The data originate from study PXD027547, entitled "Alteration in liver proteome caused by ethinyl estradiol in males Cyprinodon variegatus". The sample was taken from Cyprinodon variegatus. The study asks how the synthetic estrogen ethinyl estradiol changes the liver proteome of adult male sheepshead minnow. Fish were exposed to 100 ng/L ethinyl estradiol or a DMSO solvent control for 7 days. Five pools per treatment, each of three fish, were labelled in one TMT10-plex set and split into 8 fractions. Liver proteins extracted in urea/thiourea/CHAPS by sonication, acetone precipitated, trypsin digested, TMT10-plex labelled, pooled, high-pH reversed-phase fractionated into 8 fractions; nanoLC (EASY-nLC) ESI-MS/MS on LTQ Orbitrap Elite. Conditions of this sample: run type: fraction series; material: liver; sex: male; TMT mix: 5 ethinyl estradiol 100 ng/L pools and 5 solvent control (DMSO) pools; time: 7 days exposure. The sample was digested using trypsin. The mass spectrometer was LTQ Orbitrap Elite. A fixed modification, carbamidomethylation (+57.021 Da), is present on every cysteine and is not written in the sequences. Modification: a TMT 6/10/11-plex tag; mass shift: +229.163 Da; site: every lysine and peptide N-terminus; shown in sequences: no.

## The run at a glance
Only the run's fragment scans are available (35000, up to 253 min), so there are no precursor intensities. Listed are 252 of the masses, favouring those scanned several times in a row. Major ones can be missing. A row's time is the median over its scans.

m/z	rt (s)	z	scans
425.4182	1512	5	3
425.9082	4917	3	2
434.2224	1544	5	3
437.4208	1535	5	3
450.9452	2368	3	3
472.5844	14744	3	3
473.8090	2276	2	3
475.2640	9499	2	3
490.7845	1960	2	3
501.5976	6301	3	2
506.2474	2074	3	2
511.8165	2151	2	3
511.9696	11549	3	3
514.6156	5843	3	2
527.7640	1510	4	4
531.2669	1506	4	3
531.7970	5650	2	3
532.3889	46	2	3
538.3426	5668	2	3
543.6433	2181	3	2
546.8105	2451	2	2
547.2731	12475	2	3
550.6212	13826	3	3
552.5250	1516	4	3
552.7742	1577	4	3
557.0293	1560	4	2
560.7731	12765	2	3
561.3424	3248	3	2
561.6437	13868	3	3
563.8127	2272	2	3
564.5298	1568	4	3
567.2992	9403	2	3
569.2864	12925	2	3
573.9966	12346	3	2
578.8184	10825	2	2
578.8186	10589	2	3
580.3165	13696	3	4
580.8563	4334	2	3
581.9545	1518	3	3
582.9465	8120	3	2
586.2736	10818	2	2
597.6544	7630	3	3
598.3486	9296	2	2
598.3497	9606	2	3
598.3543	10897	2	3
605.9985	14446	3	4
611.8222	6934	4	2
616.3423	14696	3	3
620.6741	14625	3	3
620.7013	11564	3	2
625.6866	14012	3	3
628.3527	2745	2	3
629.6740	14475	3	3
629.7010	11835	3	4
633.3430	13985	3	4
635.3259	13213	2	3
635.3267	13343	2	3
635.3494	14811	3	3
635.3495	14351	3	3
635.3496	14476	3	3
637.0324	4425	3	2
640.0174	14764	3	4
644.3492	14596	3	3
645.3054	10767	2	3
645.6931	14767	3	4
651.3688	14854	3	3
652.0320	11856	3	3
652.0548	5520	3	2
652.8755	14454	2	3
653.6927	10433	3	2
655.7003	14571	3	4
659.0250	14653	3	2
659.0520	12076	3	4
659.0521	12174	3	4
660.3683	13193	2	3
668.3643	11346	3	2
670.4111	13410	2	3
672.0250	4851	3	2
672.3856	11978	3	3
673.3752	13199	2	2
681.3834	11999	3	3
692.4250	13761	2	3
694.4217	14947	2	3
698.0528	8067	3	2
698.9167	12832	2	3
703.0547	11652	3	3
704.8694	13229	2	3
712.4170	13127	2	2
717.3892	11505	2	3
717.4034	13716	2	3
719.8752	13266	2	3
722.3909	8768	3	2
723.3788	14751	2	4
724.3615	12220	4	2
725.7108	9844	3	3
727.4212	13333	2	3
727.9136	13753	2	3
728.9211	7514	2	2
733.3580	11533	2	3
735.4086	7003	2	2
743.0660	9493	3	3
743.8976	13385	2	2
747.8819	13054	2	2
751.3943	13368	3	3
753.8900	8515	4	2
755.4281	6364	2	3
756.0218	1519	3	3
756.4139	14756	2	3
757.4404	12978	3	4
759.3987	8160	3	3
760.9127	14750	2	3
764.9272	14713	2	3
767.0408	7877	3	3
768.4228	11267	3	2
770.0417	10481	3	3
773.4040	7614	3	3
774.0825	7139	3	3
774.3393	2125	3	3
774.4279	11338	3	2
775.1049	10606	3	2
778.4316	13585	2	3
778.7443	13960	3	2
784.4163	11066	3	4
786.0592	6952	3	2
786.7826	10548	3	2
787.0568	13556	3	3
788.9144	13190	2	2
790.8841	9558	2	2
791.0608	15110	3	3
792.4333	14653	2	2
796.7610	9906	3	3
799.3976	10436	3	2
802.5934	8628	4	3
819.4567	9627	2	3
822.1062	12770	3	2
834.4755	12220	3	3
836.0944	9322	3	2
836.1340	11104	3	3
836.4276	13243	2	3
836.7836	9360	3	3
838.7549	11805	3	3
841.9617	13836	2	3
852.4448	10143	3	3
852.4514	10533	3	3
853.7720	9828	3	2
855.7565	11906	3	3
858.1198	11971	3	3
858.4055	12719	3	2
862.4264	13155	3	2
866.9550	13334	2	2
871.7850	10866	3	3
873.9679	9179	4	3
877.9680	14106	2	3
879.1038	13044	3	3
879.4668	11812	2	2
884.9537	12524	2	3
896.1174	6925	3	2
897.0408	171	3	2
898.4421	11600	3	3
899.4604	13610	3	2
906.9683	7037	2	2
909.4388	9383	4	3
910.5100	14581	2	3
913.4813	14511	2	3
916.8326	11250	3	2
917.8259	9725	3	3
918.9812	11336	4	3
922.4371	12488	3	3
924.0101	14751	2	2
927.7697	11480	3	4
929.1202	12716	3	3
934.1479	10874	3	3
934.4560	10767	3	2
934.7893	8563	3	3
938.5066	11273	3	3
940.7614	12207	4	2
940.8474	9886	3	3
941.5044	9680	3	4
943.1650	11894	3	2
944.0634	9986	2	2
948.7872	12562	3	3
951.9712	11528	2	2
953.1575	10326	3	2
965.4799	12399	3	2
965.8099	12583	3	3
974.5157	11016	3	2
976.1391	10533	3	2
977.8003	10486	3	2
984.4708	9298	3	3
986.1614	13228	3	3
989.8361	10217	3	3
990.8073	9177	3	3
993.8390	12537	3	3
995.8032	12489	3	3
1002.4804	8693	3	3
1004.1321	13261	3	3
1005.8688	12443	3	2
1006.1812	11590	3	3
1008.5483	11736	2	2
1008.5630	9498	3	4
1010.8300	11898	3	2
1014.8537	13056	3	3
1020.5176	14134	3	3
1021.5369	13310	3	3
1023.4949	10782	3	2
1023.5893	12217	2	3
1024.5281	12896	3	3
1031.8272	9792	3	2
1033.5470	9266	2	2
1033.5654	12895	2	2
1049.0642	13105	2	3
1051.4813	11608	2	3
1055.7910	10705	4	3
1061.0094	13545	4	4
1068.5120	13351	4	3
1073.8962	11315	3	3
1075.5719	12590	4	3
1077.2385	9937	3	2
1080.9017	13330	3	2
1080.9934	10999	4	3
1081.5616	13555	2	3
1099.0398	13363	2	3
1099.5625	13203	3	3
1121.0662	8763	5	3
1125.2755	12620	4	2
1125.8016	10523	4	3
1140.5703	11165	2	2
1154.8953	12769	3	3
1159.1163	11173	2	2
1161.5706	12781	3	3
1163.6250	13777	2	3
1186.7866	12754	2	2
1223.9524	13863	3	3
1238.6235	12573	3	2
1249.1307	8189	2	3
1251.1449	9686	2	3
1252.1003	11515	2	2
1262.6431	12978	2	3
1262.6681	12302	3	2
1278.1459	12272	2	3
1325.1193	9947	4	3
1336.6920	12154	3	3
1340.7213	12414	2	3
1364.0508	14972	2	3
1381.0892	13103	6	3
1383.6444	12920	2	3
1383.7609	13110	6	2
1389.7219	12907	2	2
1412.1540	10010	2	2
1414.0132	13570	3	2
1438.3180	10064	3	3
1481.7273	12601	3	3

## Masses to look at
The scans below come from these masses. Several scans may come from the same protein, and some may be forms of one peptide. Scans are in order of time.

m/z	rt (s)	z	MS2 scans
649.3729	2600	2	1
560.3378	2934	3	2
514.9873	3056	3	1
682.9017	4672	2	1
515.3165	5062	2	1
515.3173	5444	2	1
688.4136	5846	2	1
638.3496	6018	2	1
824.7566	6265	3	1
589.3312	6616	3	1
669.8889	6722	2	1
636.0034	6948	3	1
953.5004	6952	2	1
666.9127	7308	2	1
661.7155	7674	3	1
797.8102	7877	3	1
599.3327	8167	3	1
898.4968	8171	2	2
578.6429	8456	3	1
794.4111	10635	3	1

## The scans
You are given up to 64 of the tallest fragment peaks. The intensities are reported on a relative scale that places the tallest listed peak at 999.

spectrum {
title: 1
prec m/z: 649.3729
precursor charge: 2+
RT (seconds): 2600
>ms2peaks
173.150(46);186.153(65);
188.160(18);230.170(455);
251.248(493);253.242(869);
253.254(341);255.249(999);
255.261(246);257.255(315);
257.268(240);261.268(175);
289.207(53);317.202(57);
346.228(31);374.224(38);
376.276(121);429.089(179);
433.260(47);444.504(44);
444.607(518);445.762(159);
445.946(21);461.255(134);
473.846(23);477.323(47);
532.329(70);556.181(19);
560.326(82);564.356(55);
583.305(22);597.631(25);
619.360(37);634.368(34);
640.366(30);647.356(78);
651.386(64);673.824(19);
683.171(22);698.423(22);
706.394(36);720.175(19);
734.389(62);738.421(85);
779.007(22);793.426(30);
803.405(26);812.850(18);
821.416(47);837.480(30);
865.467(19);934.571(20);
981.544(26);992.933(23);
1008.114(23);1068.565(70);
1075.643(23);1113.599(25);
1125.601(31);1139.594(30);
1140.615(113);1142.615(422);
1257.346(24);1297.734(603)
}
Peak labels: 376.276: y1+ +K; 477.323: y2+ +T; 564.356: y3+ +S; 651.386: y4+ +S; 738.421: y5+ +S; 837.480: y6+ +V; 981.544: y8+ +GS; 317.202: b1+ +S; 374.224: b2+ +G; 461.255: b3+ +S; 560.326: b4+ +V; 647.356: b5+ +S; 734.389: b6+ +S; 821.416: b7+ +S; 803.405: b7-H2O+; 289.207: a1+; 346.228: a2+; 433.260: a3+; 532.329: a4+; 619.360: a5+; 706.394: a6+; 793.426: a7+; 640.366: precursor-H2O++; 1297.734: precursor+; 230.170: tag ion
Interpretation: SGSVSSSTK
Match probability: 90%
Close rivals: -
Source protein: Na(+)/H(+) exchange regulatory cofactor NHE-RF (A0A3Q2GJW4)

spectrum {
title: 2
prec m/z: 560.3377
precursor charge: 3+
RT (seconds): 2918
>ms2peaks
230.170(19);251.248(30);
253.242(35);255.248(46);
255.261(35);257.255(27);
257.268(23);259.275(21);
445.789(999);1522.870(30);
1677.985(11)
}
Peak labels: 230.170: tag ion
Interpretation: GQSEEVSKK
Match probability: 60%
Close rivals: -
Source protein: Large ribosomal subunit protein eL24 (A0A3Q2D4U5), if the peptide is right

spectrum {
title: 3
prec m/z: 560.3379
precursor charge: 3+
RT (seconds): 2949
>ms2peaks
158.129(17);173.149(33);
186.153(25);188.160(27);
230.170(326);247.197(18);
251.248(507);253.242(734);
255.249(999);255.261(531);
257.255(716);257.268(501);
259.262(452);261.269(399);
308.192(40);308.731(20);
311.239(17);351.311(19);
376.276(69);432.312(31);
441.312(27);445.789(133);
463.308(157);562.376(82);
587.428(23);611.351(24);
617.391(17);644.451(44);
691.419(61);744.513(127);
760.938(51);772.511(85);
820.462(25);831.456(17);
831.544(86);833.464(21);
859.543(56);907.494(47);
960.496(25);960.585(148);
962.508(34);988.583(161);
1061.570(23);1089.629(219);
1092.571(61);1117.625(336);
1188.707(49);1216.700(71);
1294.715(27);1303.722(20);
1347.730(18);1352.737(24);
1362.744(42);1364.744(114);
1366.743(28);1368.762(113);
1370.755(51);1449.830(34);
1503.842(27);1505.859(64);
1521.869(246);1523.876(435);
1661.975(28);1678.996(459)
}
Peak labels: 376.276: y1+ +K; 463.308: y2+ +S; 562.376: y3+ +V; 691.419: y4+ +E; 820.462: y5+ +E; 907.494: y6+ +S; 1092.571: y8+ +GQ; 587.428: b1+ +K; 644.451: b2+ +G; 772.511: b3+ +Q; 859.543: b4+ +S; 988.583: b5+ +E; 1117.625: b6+ +E; 1216.700: b7+ +V; 1303.722: b8+ +S; 744.513: a3+; 831.544: a4+; 960.585: a5+; 1089.629: a6+; 1188.707: a7+; 1678.996: precursor+; 230.170: tag ion
Interpretation: KGQSEEVSK
Match probability: 99%
Close rivals: -
Source protein: Large ribosomal subunit protein eL24 (A0A3Q2D4U5)

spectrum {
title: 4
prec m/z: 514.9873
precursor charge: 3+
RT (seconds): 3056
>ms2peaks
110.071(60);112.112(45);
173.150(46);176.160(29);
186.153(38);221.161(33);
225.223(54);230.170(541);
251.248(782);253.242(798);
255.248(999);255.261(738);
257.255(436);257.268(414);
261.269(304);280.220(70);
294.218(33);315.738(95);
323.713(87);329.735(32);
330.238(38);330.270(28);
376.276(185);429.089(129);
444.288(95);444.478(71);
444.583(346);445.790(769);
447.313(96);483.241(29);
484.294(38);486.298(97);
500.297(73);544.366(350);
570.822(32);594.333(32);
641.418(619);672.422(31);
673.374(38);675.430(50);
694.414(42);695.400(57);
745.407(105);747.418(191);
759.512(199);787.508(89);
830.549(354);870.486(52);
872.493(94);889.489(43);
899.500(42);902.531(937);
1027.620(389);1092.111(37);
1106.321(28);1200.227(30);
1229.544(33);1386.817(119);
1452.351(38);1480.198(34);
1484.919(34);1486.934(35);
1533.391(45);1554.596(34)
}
Peak labels: 376.276: y1+ +K; 447.313: y2+ +A; 544.366: y3+ +P; 641.418: y4+ +P; 294.218: b1++ +K; 329.735: b2++ +A; 787.508: b3+ +E; 902.531: b4+ +D; 500.297: b5++ +P; 759.512: a3+; 230.170: tag ion
Interpretation: KAEDPPAK
Match probability: 99%
Close rivals: -
Source protein: Apoptotic chromatin condensation inducer 1 (A0A3Q2CI20)

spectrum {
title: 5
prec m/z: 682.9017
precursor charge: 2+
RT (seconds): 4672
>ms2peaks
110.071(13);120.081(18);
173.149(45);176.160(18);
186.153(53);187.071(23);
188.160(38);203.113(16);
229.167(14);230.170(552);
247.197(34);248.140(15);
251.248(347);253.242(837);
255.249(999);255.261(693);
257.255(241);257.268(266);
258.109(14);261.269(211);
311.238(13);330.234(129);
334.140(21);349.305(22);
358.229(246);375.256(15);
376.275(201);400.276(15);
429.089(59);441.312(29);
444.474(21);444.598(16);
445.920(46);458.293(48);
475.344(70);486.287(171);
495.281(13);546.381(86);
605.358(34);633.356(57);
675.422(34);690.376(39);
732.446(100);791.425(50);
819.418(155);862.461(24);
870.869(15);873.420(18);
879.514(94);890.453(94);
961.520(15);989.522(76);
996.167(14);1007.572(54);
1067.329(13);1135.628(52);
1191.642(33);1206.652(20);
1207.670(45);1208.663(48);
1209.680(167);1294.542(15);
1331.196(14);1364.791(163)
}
Peak labels: 376.275: y1+ +K; 475.344: y2+ +V; 546.381: y3+ +A; 675.422: y4+ +E; 732.446: y5+ +G; 879.514: y6+ +F; 1007.572: y7+ +Q; 358.229: b1+ +Q; 486.287: b2+ +Q; 633.356: b3+ +F; 690.376: b4+ +G; 819.418: b5+ +E; 890.453: b6+ +A; 989.522: b7+ +V; 495.281: y7-H2O++; 330.234: a1+; 458.293: a2+; 605.358: a3+; 791.425: a5+; 862.461: a6+; 1364.791: precursor+; 258.109: int(GEA); 334.140: int(FGE); 120.081: F immonium; 230.170: tag ion
Interpretation: QQFGEAVK
Match probability: 99%
Close rivals: -
Source protein: Cathepsin D-like (A0A3Q2FFH7)

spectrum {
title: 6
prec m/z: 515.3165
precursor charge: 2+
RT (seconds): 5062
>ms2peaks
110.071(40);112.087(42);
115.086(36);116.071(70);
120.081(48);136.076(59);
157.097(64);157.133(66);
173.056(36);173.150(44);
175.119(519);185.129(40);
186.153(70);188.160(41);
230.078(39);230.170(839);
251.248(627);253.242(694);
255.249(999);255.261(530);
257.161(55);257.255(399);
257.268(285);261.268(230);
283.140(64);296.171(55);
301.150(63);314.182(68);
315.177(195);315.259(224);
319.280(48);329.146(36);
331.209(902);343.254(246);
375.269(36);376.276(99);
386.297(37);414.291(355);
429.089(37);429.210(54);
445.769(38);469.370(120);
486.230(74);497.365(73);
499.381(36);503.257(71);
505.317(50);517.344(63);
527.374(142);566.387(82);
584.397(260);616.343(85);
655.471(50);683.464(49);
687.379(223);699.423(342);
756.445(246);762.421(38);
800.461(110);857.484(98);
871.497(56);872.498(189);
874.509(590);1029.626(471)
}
Peak labels: 175.119: y1+ +R; 331.209: y3+ +GV; 503.257: y5+ +GN[Deamidated]; 616.343: y6+ +I; 687.379: y7+ +A; 343.254: b1+ +L; 414.291: b2+ +A; 527.374: b3+ +I; 584.397: b4+ +G; 699.423: b5+ +N[Deamidated]; 756.445: b6+ +G; 257.161: y2-NH3+; 314.182: y3-NH3+; 429.210: y4-NH3+; 486.230: y5-NH3+; 566.387: b4-H2O+; 315.259: a1+; 386.297: a2+; 499.381: a3+; 1029.626: precursor+; 230.078: int(GN[Deamidated]G); 329.146: int(GN[Deamidated]GV); 112.087: R-NH3 immonium; 230.170: tag ion
Interpretation: LAIGN[Deamidated]GVR
Match probability: 99%
Close rivals: -
Source protein: long-chain-fatty-acid--CoA ligase (A0A3Q2E1W4)

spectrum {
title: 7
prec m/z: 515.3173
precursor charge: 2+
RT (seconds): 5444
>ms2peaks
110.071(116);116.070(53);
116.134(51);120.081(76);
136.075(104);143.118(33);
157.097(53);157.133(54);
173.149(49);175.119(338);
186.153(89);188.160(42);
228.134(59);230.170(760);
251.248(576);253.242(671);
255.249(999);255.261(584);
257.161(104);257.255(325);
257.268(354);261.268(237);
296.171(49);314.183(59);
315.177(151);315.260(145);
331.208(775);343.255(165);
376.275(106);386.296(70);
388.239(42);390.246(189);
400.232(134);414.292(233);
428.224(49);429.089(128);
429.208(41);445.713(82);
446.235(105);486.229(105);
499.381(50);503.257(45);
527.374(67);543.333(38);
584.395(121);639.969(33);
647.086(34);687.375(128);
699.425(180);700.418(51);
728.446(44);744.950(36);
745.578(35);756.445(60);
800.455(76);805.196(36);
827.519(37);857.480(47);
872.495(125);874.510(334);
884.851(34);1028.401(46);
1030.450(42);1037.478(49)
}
Same precursor as scan 6, but 6 min later. Shared peaks include scan 6's b3+, b4+, b5+, b6+, y1+, y3+, y5+ and y7+.
Peak labels: 175.119: y1+ +R; 331.208: y3+ +GV; 446.235: y4+ +N[Deamidated]; 503.257: y5+ +G; 687.375: y7+ +AI; 343.255: b1+ +L; 414.292: b2+ +A; 527.374: b3+ +I; 584.395: b4+ +G; 699.425: b5+ +N[Deamidated]; 756.445: b6+ +G; 257.161: y2-NH3+; 314.183: y3-NH3+; 428.224: y4-H2O+; 429.208: y4-NH3+; 486.229: y5-NH3+; 315.260: a1+; 386.296: a2+; 499.381: a3+; 728.446: a6+; 230.170: tag ion
Interpretation: LAIGN[Deamidated]GVR
Match probability: 99%
Close rivals: -
Source protein: long-chain-fatty-acid--CoA ligase (A0A3Q2E1W4)

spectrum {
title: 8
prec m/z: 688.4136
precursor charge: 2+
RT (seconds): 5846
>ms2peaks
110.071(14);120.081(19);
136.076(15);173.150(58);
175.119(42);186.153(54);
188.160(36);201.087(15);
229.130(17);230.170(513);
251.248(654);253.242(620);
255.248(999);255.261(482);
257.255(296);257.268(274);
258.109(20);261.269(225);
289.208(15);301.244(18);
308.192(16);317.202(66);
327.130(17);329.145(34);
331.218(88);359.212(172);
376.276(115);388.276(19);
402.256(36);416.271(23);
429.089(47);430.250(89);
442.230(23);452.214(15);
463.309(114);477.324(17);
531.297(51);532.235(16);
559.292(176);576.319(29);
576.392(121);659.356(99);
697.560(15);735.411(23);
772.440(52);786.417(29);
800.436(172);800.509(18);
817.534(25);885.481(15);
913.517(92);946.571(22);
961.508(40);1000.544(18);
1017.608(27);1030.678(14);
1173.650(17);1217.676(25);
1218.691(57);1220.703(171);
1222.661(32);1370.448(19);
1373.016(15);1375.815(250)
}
Peak labels: 376.276: y1+ +K; 463.309: y2+ +S; 576.392: y3+ +L; 817.534: y5+ +QL; 946.571: y6+ +E; 1017.608: y7+ +A; 359.212: b1+ +E; 430.250: b2+ +A; 559.292: b3+ +E; 800.436: b5+ +QL; 913.517: b6+ +L; 1000.544: b7+ +S; 800.509: y5-NH3+; 331.218: a1+; 402.256: a2+; 531.297: a3+; 772.440: a5+; 1375.815: precursor+; 230.170: tag ion
Interpretation: EAEQLLSK
Match probability: 98%
Close rivals: -
Source protein: Proteasome activator complex subunit 1 (A0A3Q2CAW6)

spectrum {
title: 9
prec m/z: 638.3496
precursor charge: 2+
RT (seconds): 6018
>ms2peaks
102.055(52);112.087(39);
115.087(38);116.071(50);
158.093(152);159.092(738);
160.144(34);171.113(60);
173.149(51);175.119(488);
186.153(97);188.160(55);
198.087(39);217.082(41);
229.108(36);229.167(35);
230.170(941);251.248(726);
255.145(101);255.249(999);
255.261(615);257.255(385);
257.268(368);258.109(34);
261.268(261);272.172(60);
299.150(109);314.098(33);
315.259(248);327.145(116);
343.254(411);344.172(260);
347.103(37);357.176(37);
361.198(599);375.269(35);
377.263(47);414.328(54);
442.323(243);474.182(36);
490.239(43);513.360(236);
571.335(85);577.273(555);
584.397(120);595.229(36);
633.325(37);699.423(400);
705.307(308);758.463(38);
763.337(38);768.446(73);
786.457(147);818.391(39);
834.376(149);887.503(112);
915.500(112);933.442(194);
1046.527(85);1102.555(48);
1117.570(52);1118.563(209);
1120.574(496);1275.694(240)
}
Peak labels: 175.119: y1+ +R; 361.198: y2+ +W; 490.239: y3+ +E; 577.273: y4+ +S; 763.337: y6+ +AD; 834.376: y7+ +A; 933.442: y8+ +V; 343.254: b1+ +L; 442.323: b2+ +V; 513.360: b3+ +A; 584.397: b4+ +A; 699.423: b5+ +D; 786.457: b6+ +S; 915.500: b7+ +E; 158.093: y1-NH3+; 344.172: y2-NH3+; 768.446: b6-H2O+; 315.259: a1+; 414.328: a2+; 758.463: a6+; 887.503: a7+; 1275.694: precursor+; 171.113: int(VA); 217.082: int(SE); 258.109: int(AAD); 357.176: int(VAAD); 102.055: E immonium; 112.087: R-NH3 immonium; 159.092: W immonium; 230.170: tag ion
Interpretation: LVAADSEWR
Match probability: 99%
Close rivals: -
Source protein: Serine--tRNA ligase, cytoplasmic (A0A3Q2ECX2)

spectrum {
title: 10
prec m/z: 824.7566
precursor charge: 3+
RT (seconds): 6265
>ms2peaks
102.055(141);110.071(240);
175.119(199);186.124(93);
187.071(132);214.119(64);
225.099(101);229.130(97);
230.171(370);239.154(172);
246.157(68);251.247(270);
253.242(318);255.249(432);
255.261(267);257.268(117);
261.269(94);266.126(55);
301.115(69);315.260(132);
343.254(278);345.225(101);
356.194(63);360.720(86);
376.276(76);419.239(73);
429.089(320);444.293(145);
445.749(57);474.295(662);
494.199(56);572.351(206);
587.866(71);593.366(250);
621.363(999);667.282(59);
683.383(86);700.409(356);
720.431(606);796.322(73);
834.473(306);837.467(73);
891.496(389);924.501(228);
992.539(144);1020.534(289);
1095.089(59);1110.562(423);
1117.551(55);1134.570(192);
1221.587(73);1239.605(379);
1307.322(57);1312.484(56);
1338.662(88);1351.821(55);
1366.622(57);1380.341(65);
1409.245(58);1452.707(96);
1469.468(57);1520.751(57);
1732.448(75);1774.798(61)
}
Peak labels: 175.119: y1+ +R; 246.157: y2+ +A; 345.225: y3+ +V; 444.293: y4+ +V; 572.351: y5+ +Q; 700.409: y6+ +Q; 837.467: y7+ +H; 419.239: y7++; 924.501: y8+ +S; 1110.562: y10+ +GE; 1239.605: y11+ +E; 1338.662: y12+ +V; 1452.707: y13+ +N; 343.254: b1+ +L; 474.295: b2+ +M; 621.363: b3+ +F; 720.431: b4+ +V; 834.473: b5+ +N; 891.496: b6+ +G; 1020.534: b7+ +E; 1134.570: b8+ +N; 229.130: y2-NH3+; 683.383: y6-NH3+; 1221.587: y11-H2O+; 1117.551: b8-NH3+; 315.260: a1+; 593.366: a3+; 992.539: a7+; 186.124: int(VN-CO); 187.071: int(GE); 214.119: int(VN); 225.099: int(SH); 266.126: int(HQ); 301.115: int(NGE); 356.194: int(QQV); 102.055: E immonium; 110.071: H immonium; 230.171: tag ion
Interpretation: LMFVNGENVEGESHQQVVAR
Match probability: 99%
Close rivals: -
Source protein: Na(+)/H(+) exchange regulatory cofactor NHE-RF (A0A3Q2GJW4)

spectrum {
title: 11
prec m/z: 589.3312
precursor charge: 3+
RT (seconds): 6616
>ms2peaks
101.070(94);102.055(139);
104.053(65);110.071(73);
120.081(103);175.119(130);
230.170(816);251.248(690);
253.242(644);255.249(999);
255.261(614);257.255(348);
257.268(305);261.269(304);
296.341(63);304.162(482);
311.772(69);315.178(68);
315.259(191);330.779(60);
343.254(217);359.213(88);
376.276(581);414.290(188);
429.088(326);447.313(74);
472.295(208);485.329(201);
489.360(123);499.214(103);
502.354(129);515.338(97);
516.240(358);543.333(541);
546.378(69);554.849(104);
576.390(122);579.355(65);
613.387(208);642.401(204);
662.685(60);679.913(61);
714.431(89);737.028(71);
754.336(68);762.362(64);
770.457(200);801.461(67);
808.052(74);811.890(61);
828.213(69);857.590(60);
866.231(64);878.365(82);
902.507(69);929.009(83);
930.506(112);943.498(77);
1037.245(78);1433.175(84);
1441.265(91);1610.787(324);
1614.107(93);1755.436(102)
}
Peak labels: 376.276: y1+ +K; 489.360: y2+ +L; 576.390: y3+ +S; 343.254: b1+ +L; 414.290: b2+ +A; 485.329: b3+ +A; 613.387: b4+ +Q; 714.431: b5+ +T; 801.461: b6+ +S; 930.506: b7+ +E; 315.259: a1+; 902.507: a7+; 101.070: Q immonium; 102.055: E immonium; 104.053: M immonium; 230.170: tag ion
Interpretation: LAAQTSEMESLK
Match probability: 99%
Close rivals: -
Source protein: General vesicular transport factor p115 (A0A3Q2CT74)

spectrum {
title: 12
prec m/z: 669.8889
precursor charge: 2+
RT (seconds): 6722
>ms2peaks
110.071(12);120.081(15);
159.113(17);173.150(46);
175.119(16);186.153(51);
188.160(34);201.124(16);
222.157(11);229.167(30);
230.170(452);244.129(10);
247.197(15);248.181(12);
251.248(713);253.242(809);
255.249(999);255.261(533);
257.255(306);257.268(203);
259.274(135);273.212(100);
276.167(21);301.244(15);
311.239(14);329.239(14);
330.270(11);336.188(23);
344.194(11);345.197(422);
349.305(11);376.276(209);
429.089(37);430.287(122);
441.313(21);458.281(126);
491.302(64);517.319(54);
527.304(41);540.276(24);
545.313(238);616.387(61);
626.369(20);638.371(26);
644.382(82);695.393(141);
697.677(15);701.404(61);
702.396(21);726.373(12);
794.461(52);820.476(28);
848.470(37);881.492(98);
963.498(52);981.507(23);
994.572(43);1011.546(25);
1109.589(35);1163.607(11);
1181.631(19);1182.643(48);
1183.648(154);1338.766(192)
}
Peak labels: 376.276: y1+ +K; 491.302: y2+ +D; 638.371: y3+ +F; 695.393: y4+ +G; 794.461: y5+ +V; 881.492: y6+ +S; 994.572: y7+ +I; 345.197: b1+ +D; 458.281: b2+ +I; 545.313: b3+ +S; 644.382: b4+ +V; 701.404: b5+ +G; 848.470: b6+ +F; 963.498: b7+ +D; 527.304: b3-H2O+; 626.369: b4-H2O+; 430.287: a2+; 517.319: a3+; 616.387: a4+; 820.476: a6+; 1338.766: precursor+; 244.129: int(SVG); 120.081: F immonium; 230.170: tag ion
Interpretation: DISVGFDK
Match probability: 99%
Close rivals: -
Source protein: Vitronectin a (A0A3Q2DZN3)

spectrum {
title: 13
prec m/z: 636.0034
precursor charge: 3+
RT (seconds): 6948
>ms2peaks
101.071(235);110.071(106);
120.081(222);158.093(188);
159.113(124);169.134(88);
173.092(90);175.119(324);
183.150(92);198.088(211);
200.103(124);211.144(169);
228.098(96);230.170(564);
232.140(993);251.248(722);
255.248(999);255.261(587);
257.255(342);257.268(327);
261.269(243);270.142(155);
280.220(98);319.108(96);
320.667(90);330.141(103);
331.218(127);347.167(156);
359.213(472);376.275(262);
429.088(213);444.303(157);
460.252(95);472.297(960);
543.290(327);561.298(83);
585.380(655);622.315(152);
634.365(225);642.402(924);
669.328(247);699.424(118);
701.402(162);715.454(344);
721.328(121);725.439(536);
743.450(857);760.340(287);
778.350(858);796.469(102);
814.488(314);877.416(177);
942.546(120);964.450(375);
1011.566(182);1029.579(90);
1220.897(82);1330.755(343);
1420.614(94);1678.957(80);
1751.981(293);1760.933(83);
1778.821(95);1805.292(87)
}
Peak labels: 175.119: y1+ +R; 232.140: y2+ +G; 347.167: y3+ +D; 460.252: y4+ +I; 561.298: y5+ +T; 721.328: y6+ +C; 778.350: y7+ +G; 877.416: y8+ +V; 964.450: y9+ +S; 359.213: b1+ +E; 472.297: b2+ +I; 585.380: b3+ +L; 642.402: b4+ +G; 743.450: b5+ +T; 814.488: b6+ +A; 942.546: b7+ +Q; 1029.579: b8+ +S; 158.093: y1-NH3+; 330.141: y3-NH3+; 543.290: y5-H2O+; 760.340: y7-H2O+; 725.439: b5-H2O+; 796.469: b6-H2O+; 1011.566: b8-H2O+; 331.218: a1+; 444.303: a2+; 715.454: a5+; 173.092: int(TA); 200.103: int(AQ); 319.108: int(GCT); 101.071: Q immonium; 230.170: tag ion
Interpretation: EILGTAQSVGCTIDGR
Match probability: 99%
Close rivals: -
Source protein: Large ribosomal subunit protein uL11 (A0A3Q2EJW1)

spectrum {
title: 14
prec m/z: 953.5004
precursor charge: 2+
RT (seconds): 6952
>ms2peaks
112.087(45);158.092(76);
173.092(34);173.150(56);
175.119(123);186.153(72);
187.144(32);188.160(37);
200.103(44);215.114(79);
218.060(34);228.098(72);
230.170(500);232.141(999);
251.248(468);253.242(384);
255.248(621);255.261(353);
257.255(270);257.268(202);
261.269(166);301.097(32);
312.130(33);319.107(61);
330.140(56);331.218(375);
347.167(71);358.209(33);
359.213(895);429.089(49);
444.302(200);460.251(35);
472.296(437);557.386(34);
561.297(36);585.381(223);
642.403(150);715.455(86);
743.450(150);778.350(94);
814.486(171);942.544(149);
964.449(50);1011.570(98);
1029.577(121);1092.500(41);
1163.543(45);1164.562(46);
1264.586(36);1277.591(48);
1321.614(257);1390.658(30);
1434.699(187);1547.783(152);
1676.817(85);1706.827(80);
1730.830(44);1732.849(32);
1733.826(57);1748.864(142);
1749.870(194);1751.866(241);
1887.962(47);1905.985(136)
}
Same neutral mass as scan 13, at another charge and at about the same time. The peaks in common include scan 13's b8+, y1+, y2+, y3+, y4+, y5+, y7+ and y9+.
Peak labels: 175.119: y1+ +R; 232.141: y2+ +G; 347.167: y3+ +D; 460.251: y4+ +I; 561.297: y5+ +T; 778.350: y7+ +GC; 964.449: y9+ +SV; 1092.500: y10+ +Q; 1163.543: y11+ +A; 1264.586: y12+ +T; 1321.614: y13+ +G; 1434.699: y14+ +L; 1547.783: y15+ +I; 359.213: b1+ +E; 472.296: b2+ +I; 585.381: b3+ +L; 642.403: b4+ +G; 743.450: b5+ +T; 814.486: b6+ +A; 942.544: b7+ +Q; 1029.577: b8+ +S; 158.092: y1-NH3+; 215.114: y2-NH3+; 330.140: y3-NH3+; 1011.570: b8-H2O+; 331.218: a1+; 444.302: a2+; 557.386: a3+; 715.455: a5+; 1905.985: precursor+; 173.092: int(TA); 200.103: int(AQ); 218.060: int(GC); 301.097: int(GCT-H2O); 319.107: int(GCT); 112.087: R-NH3 immonium; 230.170: tag ion
Interpretation: EILGTAQSVGCTIDGR
Match probability: 99%
Close rivals: -
Source protein: Large ribosomal subunit protein uL11 (A0A3Q2EJW1)

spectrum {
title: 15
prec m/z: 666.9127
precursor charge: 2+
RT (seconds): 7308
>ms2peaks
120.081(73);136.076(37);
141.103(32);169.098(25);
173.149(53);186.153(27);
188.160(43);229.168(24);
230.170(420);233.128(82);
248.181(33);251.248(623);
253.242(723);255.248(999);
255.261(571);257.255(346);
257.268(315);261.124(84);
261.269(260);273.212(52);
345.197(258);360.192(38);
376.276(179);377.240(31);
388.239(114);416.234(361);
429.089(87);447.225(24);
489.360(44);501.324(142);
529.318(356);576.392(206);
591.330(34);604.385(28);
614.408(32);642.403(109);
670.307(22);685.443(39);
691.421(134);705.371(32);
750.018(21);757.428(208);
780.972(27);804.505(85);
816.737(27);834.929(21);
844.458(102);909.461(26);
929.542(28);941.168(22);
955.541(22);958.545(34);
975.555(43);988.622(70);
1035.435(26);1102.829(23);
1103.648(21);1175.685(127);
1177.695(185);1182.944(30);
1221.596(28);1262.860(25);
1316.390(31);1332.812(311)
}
Peak labels: 376.276: y1+ +K; 489.360: y2+ +L; 576.392: y3+ +S; 691.421: y4+ +D; 804.505: y5+ +I; 988.622: y7+ +AL; 345.197: b1+ +D; 416.234: b2+ +A; 529.318: b3+ +L; 642.403: b4+ +I; 757.428: b5+ +D; 844.458: b6+ +S; 388.239: a2+; 501.324: a3+; 614.408: a4+; 1332.812: precursor+; 230.170: tag ion
Interpretation: DALIDSLK
Match probability: 99%
Close rivals: -
Source protein: General vesicular transport factor p115 (A0A3Q2CT74)

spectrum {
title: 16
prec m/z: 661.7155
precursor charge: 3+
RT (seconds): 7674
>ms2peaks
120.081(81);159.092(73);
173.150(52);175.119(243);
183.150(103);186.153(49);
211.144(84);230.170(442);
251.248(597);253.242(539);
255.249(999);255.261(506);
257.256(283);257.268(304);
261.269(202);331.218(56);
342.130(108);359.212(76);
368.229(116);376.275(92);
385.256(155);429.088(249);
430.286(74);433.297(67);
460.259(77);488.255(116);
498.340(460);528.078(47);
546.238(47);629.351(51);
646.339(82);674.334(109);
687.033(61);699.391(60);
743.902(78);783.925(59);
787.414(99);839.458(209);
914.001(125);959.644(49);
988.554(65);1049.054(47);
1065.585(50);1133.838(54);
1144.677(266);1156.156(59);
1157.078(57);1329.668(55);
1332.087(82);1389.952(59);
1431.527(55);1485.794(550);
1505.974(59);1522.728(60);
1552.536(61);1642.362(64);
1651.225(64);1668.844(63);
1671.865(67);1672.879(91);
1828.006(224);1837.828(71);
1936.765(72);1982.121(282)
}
Peak labels: 175.119: y1+ +R; 385.256: y3+ +PI; 498.340: y4+ +L; 839.458: y7+ +PED; 359.212: b1+ +E; 488.255: b2+ +E; 674.334: b3+ +W; 787.414: b4+ +L; 1144.677: b5+ +K; 1485.794: b8+ +PED; 368.229: y3-NH3+; 331.218: a1+; 460.259: a2+; 646.339: a3+; 342.130: int(PED); 699.391: int(KPED); 159.092: W immonium; 230.170: tag ion
Interpretation: EEWLKPEDLPIR
Match probability: 99%
Close rivals: -
Source protein: Serine--tRNA ligase, cytoplasmic (A0A3Q2ECX2)

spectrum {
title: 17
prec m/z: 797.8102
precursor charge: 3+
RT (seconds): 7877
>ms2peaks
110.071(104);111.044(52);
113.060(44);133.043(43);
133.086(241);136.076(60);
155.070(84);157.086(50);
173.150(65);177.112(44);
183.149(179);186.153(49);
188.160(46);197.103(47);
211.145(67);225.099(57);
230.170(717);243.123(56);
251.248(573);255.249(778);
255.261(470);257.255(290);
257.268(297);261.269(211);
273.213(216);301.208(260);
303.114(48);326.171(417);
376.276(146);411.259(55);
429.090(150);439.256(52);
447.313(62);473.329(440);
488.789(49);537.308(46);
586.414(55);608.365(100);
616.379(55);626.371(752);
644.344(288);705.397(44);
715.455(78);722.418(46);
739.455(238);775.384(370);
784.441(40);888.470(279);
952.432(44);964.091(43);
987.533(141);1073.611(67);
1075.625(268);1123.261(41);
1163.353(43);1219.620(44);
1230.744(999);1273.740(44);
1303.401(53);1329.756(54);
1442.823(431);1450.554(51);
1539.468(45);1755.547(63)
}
Peak labels: 376.276: y1+ +K; 447.313: y2+ +A; 705.397: y4+ +EE; 1230.744: y7+ +PAK; 1442.823: y9+ +PD; 301.208: b1+ +A; 626.371: b4+ +PLD; 739.455: b5+ +I; 1329.756: b11+; 608.365: b4-H2O+; 273.213: a1+; 326.171: int(PLD); 439.256: int(PLDI); 784.441: int(PAKEE); 230.170: tag ion
Interpretation: APLDIPIPDPAKEEAK
Match probability: 99%
Close rivals: -
Source protein: Proteasome activator complex subunit 1 (A0A3Q2CAW6)

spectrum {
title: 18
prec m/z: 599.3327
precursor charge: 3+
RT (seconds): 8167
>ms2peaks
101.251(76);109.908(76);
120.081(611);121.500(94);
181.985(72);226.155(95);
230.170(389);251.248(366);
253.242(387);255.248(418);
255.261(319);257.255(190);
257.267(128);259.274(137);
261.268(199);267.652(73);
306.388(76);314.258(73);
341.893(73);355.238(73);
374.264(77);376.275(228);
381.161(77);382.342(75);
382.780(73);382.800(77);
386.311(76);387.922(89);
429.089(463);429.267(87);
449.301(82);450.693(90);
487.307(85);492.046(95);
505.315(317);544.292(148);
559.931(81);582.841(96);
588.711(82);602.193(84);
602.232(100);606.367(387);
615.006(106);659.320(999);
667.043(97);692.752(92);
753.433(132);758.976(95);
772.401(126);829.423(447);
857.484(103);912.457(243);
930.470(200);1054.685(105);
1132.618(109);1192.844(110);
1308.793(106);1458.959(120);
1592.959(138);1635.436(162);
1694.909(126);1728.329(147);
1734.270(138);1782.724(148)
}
Peak labels: 376.275: y1+ +K; 505.315: y2+ +E; 606.367: y3+ +T; 753.433: y4+ +F; 429.267: b2+ +QA; 544.292: b3+ +D; 659.320: b4+ +D; 772.401: b5+ +L; 829.423: b6+ +G; 930.470: b7+ +T; 487.307: y2-H2O+; 912.457: b7-H2O+; 120.081: F immonium; 230.170: tag ion
Interpretation: QADDLGTLFTEK
Match probability: 99%
Close rivals: -
Source protein: General vesicular transport factor p115 (A0A3Q2CT74)

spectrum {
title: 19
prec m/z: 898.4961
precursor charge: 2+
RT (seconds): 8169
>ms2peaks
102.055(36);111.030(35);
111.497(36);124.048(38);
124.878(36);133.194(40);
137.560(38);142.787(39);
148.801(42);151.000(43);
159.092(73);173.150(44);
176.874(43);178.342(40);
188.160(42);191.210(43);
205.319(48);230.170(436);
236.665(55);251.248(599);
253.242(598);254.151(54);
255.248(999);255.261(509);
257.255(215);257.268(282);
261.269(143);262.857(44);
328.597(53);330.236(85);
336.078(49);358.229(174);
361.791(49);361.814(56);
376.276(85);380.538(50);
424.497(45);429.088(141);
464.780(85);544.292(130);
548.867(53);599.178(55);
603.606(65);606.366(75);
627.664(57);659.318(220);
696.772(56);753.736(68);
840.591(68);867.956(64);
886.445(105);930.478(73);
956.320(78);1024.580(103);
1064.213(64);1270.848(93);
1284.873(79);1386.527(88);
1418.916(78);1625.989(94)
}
Same neutral mass as scan 18, at another charge and at about the same time. The peaks in common include that scan's b3+, b4+, b7+, y1+ and y3+.
Peak labels: 376.276: y1+ +K; 606.366: y3+ +TE; 1024.580: y7+; 358.229: b1+ +Q; 544.292: b3+ +AD; 659.318: b4+ +D; 930.478: b7+ +LGT; 330.236: a1+; 102.055: E immonium; 230.170: tag ion
Interpretation: QADDLGTLFTEK
Match probability: 90%
Close rivals: -
Source protein: General vesicular transport factor p115 (A0A3Q2CT74)

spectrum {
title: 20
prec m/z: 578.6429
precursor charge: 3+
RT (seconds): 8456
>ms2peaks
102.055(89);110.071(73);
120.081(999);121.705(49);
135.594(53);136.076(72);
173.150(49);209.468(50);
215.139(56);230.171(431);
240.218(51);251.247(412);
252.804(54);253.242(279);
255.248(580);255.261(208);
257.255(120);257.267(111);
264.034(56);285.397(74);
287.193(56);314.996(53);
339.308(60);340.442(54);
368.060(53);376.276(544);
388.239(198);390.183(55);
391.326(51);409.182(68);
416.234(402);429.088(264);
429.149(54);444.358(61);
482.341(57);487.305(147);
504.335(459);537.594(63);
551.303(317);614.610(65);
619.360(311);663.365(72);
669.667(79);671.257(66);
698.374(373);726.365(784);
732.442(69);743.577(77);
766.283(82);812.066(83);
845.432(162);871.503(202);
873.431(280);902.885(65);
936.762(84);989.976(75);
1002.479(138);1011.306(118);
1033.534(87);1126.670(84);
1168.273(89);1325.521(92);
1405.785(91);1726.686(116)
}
Peak labels: 376.276: y1+ +K; 504.335: y2+ +Q; 619.360: y3+ +D; 732.442: y4+ +L; 287.193: b1+ +G; 416.234: b2+ +E; 726.365: b4+ +YF; 873.431: b5+ +F; 1002.479: b6+ +E; 487.305: y2-NH3+; 388.239: a2+; 551.303: a3+; 698.374: a4+; 102.055: E immonium; 120.081: F immonium; 136.076: Y immonium; 230.171: tag ion
Interpretation: GEYFFELDQK
Match probability: 99%
Close rivals: -
Source protein: Vitronectin a (A0A3Q2DZN3)

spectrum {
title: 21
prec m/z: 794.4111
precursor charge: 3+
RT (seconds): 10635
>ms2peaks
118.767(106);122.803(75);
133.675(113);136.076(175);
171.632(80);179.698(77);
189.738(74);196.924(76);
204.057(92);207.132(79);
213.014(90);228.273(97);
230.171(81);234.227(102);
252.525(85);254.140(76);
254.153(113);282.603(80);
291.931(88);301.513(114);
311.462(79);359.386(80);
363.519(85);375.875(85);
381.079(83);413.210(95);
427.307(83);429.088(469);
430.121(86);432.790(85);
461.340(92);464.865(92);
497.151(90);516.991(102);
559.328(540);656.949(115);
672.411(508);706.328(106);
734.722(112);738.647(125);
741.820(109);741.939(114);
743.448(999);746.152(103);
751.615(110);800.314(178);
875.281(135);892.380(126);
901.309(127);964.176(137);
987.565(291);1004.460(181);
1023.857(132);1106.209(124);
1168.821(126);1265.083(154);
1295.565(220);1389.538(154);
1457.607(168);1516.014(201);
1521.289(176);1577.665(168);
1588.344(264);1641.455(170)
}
Peak labels: 1004.460: y8+; 559.328: b3+ +ITD; 672.411: b4+ +I; 743.448: b5+ +A; 987.565: b7+ +PF; 136.076: Y immonium; 230.171: tag ion
Interpretation: ITDIAPFVGYALNEDQTER
Match probability: 90%
Close rivals: -
Source protein: long-chain-fatty-acid--CoA ligase (A0A3Q2E1W4)

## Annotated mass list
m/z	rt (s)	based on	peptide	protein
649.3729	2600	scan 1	SGSVSSSTK	Na(+)/H(+) exchange regulatory cofactor NHE-RF (A0A3Q2GJW4)
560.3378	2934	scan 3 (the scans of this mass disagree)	KGQSEEVSK	Large ribosomal subunit protein eL24 (A0A3Q2D4U5)
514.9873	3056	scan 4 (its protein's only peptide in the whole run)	KAEDPPAK	Apoptotic chromatin condensation inducer 1 (A0A3Q2CI20) (rests on one peptide)
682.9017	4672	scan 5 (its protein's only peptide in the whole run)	QQFGEAVK	Cathepsin D-like (A0A3Q2FFH7) (rests on one peptide)
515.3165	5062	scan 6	LAIGN[Deamidated]GVR	long-chain-fatty-acid--CoA ligase (A0A3Q2E1W4)
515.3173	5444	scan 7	LAIGN[Deamidated]GVR	long-chain-fatty-acid--CoA ligase (A0A3Q2E1W4)
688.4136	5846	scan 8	EAEQLLSK	Proteasome activator complex subunit 1 (A0A3Q2CAW6)
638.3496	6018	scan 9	LVAADSEWR	Serine--tRNA ligase, cytoplasmic (A0A3Q2ECX2)
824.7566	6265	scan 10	LMFVNGENVEGESHQQVVAR	Na(+)/H(+) exchange regulatory cofactor NHE-RF (A0A3Q2GJW4)
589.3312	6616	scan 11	LAAQTSEMESLK	General vesicular transport factor p115 (A0A3Q2CT74)
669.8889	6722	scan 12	DISVGFDK	Vitronectin a (A0A3Q2DZN3)
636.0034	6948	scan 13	EILGTAQSVGCTIDGR	Large ribosomal subunit protein uL11 (A0A3Q2EJW1)
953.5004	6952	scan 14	EILGTAQSVGCTIDGR	Large ribosomal subunit protein uL11 (A0A3Q2EJW1)
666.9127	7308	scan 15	DALIDSLK	General vesicular transport factor p115 (A0A3Q2CT74)
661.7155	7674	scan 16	EEWLKPEDLPIR	Serine--tRNA ligase, cytoplasmic (A0A3Q2ECX2)
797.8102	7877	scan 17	APLDIPIPDPAKEEAK	Proteasome activator complex subunit 1 (A0A3Q2CAW6)
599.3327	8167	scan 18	QADDLGTLFTEK	General vesicular transport factor p115 (A0A3Q2CT74)
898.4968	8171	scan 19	QADDLGTLFTEK	General vesicular transport factor p115 (A0A3Q2CT74)
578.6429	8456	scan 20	GEYFFELDQK	Vitronectin a (A0A3Q2DZN3)
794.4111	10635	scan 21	ITDIAPFVGYALNEDQTER	long-chain-fatty-acid--CoA ligase (A0A3Q2E1W4)

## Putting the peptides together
- Scans 1 and 10: 2 peptides of Na(+)/H(+) exchange regulatory cofactor NHE-RF (A0A3Q2GJW4). These scans cover residues 53-72 and 142-150 of its 361 residues.
- Scans 6, 7 and 21: 2 peptides of long-chain-fatty-acid--CoA ligase (A0A3Q2E1W4). These scans cover residues 336-343 and 430-448 of its 621 residues.
- Scans 8 and 17: 2 peptides of Proteasome activator complex subunit 1 (A0A3Q2CAW6). These scans cover residues 24-31 and 58-73 of its 252 residues.
- Scans 9 and 16: 2 peptides of Serine--tRNA ligase, cytoplasmic (A0A3Q2ECX2). These scans cover residues 36-44 and 282-293 of its 512 residues.
- Scans 11, 15, 18 and 19: 3 peptides of General vesicular transport factor p115 (A0A3Q2CT74). These scans cover residues 109-120, 766-773 and 849-860 of its 947 residues.
- Scans 12 and 20: 2 peptides of Vitronectin a (A0A3Q2DZN3). These scans cover residues 186-195 and 251-258 of its 543 residues.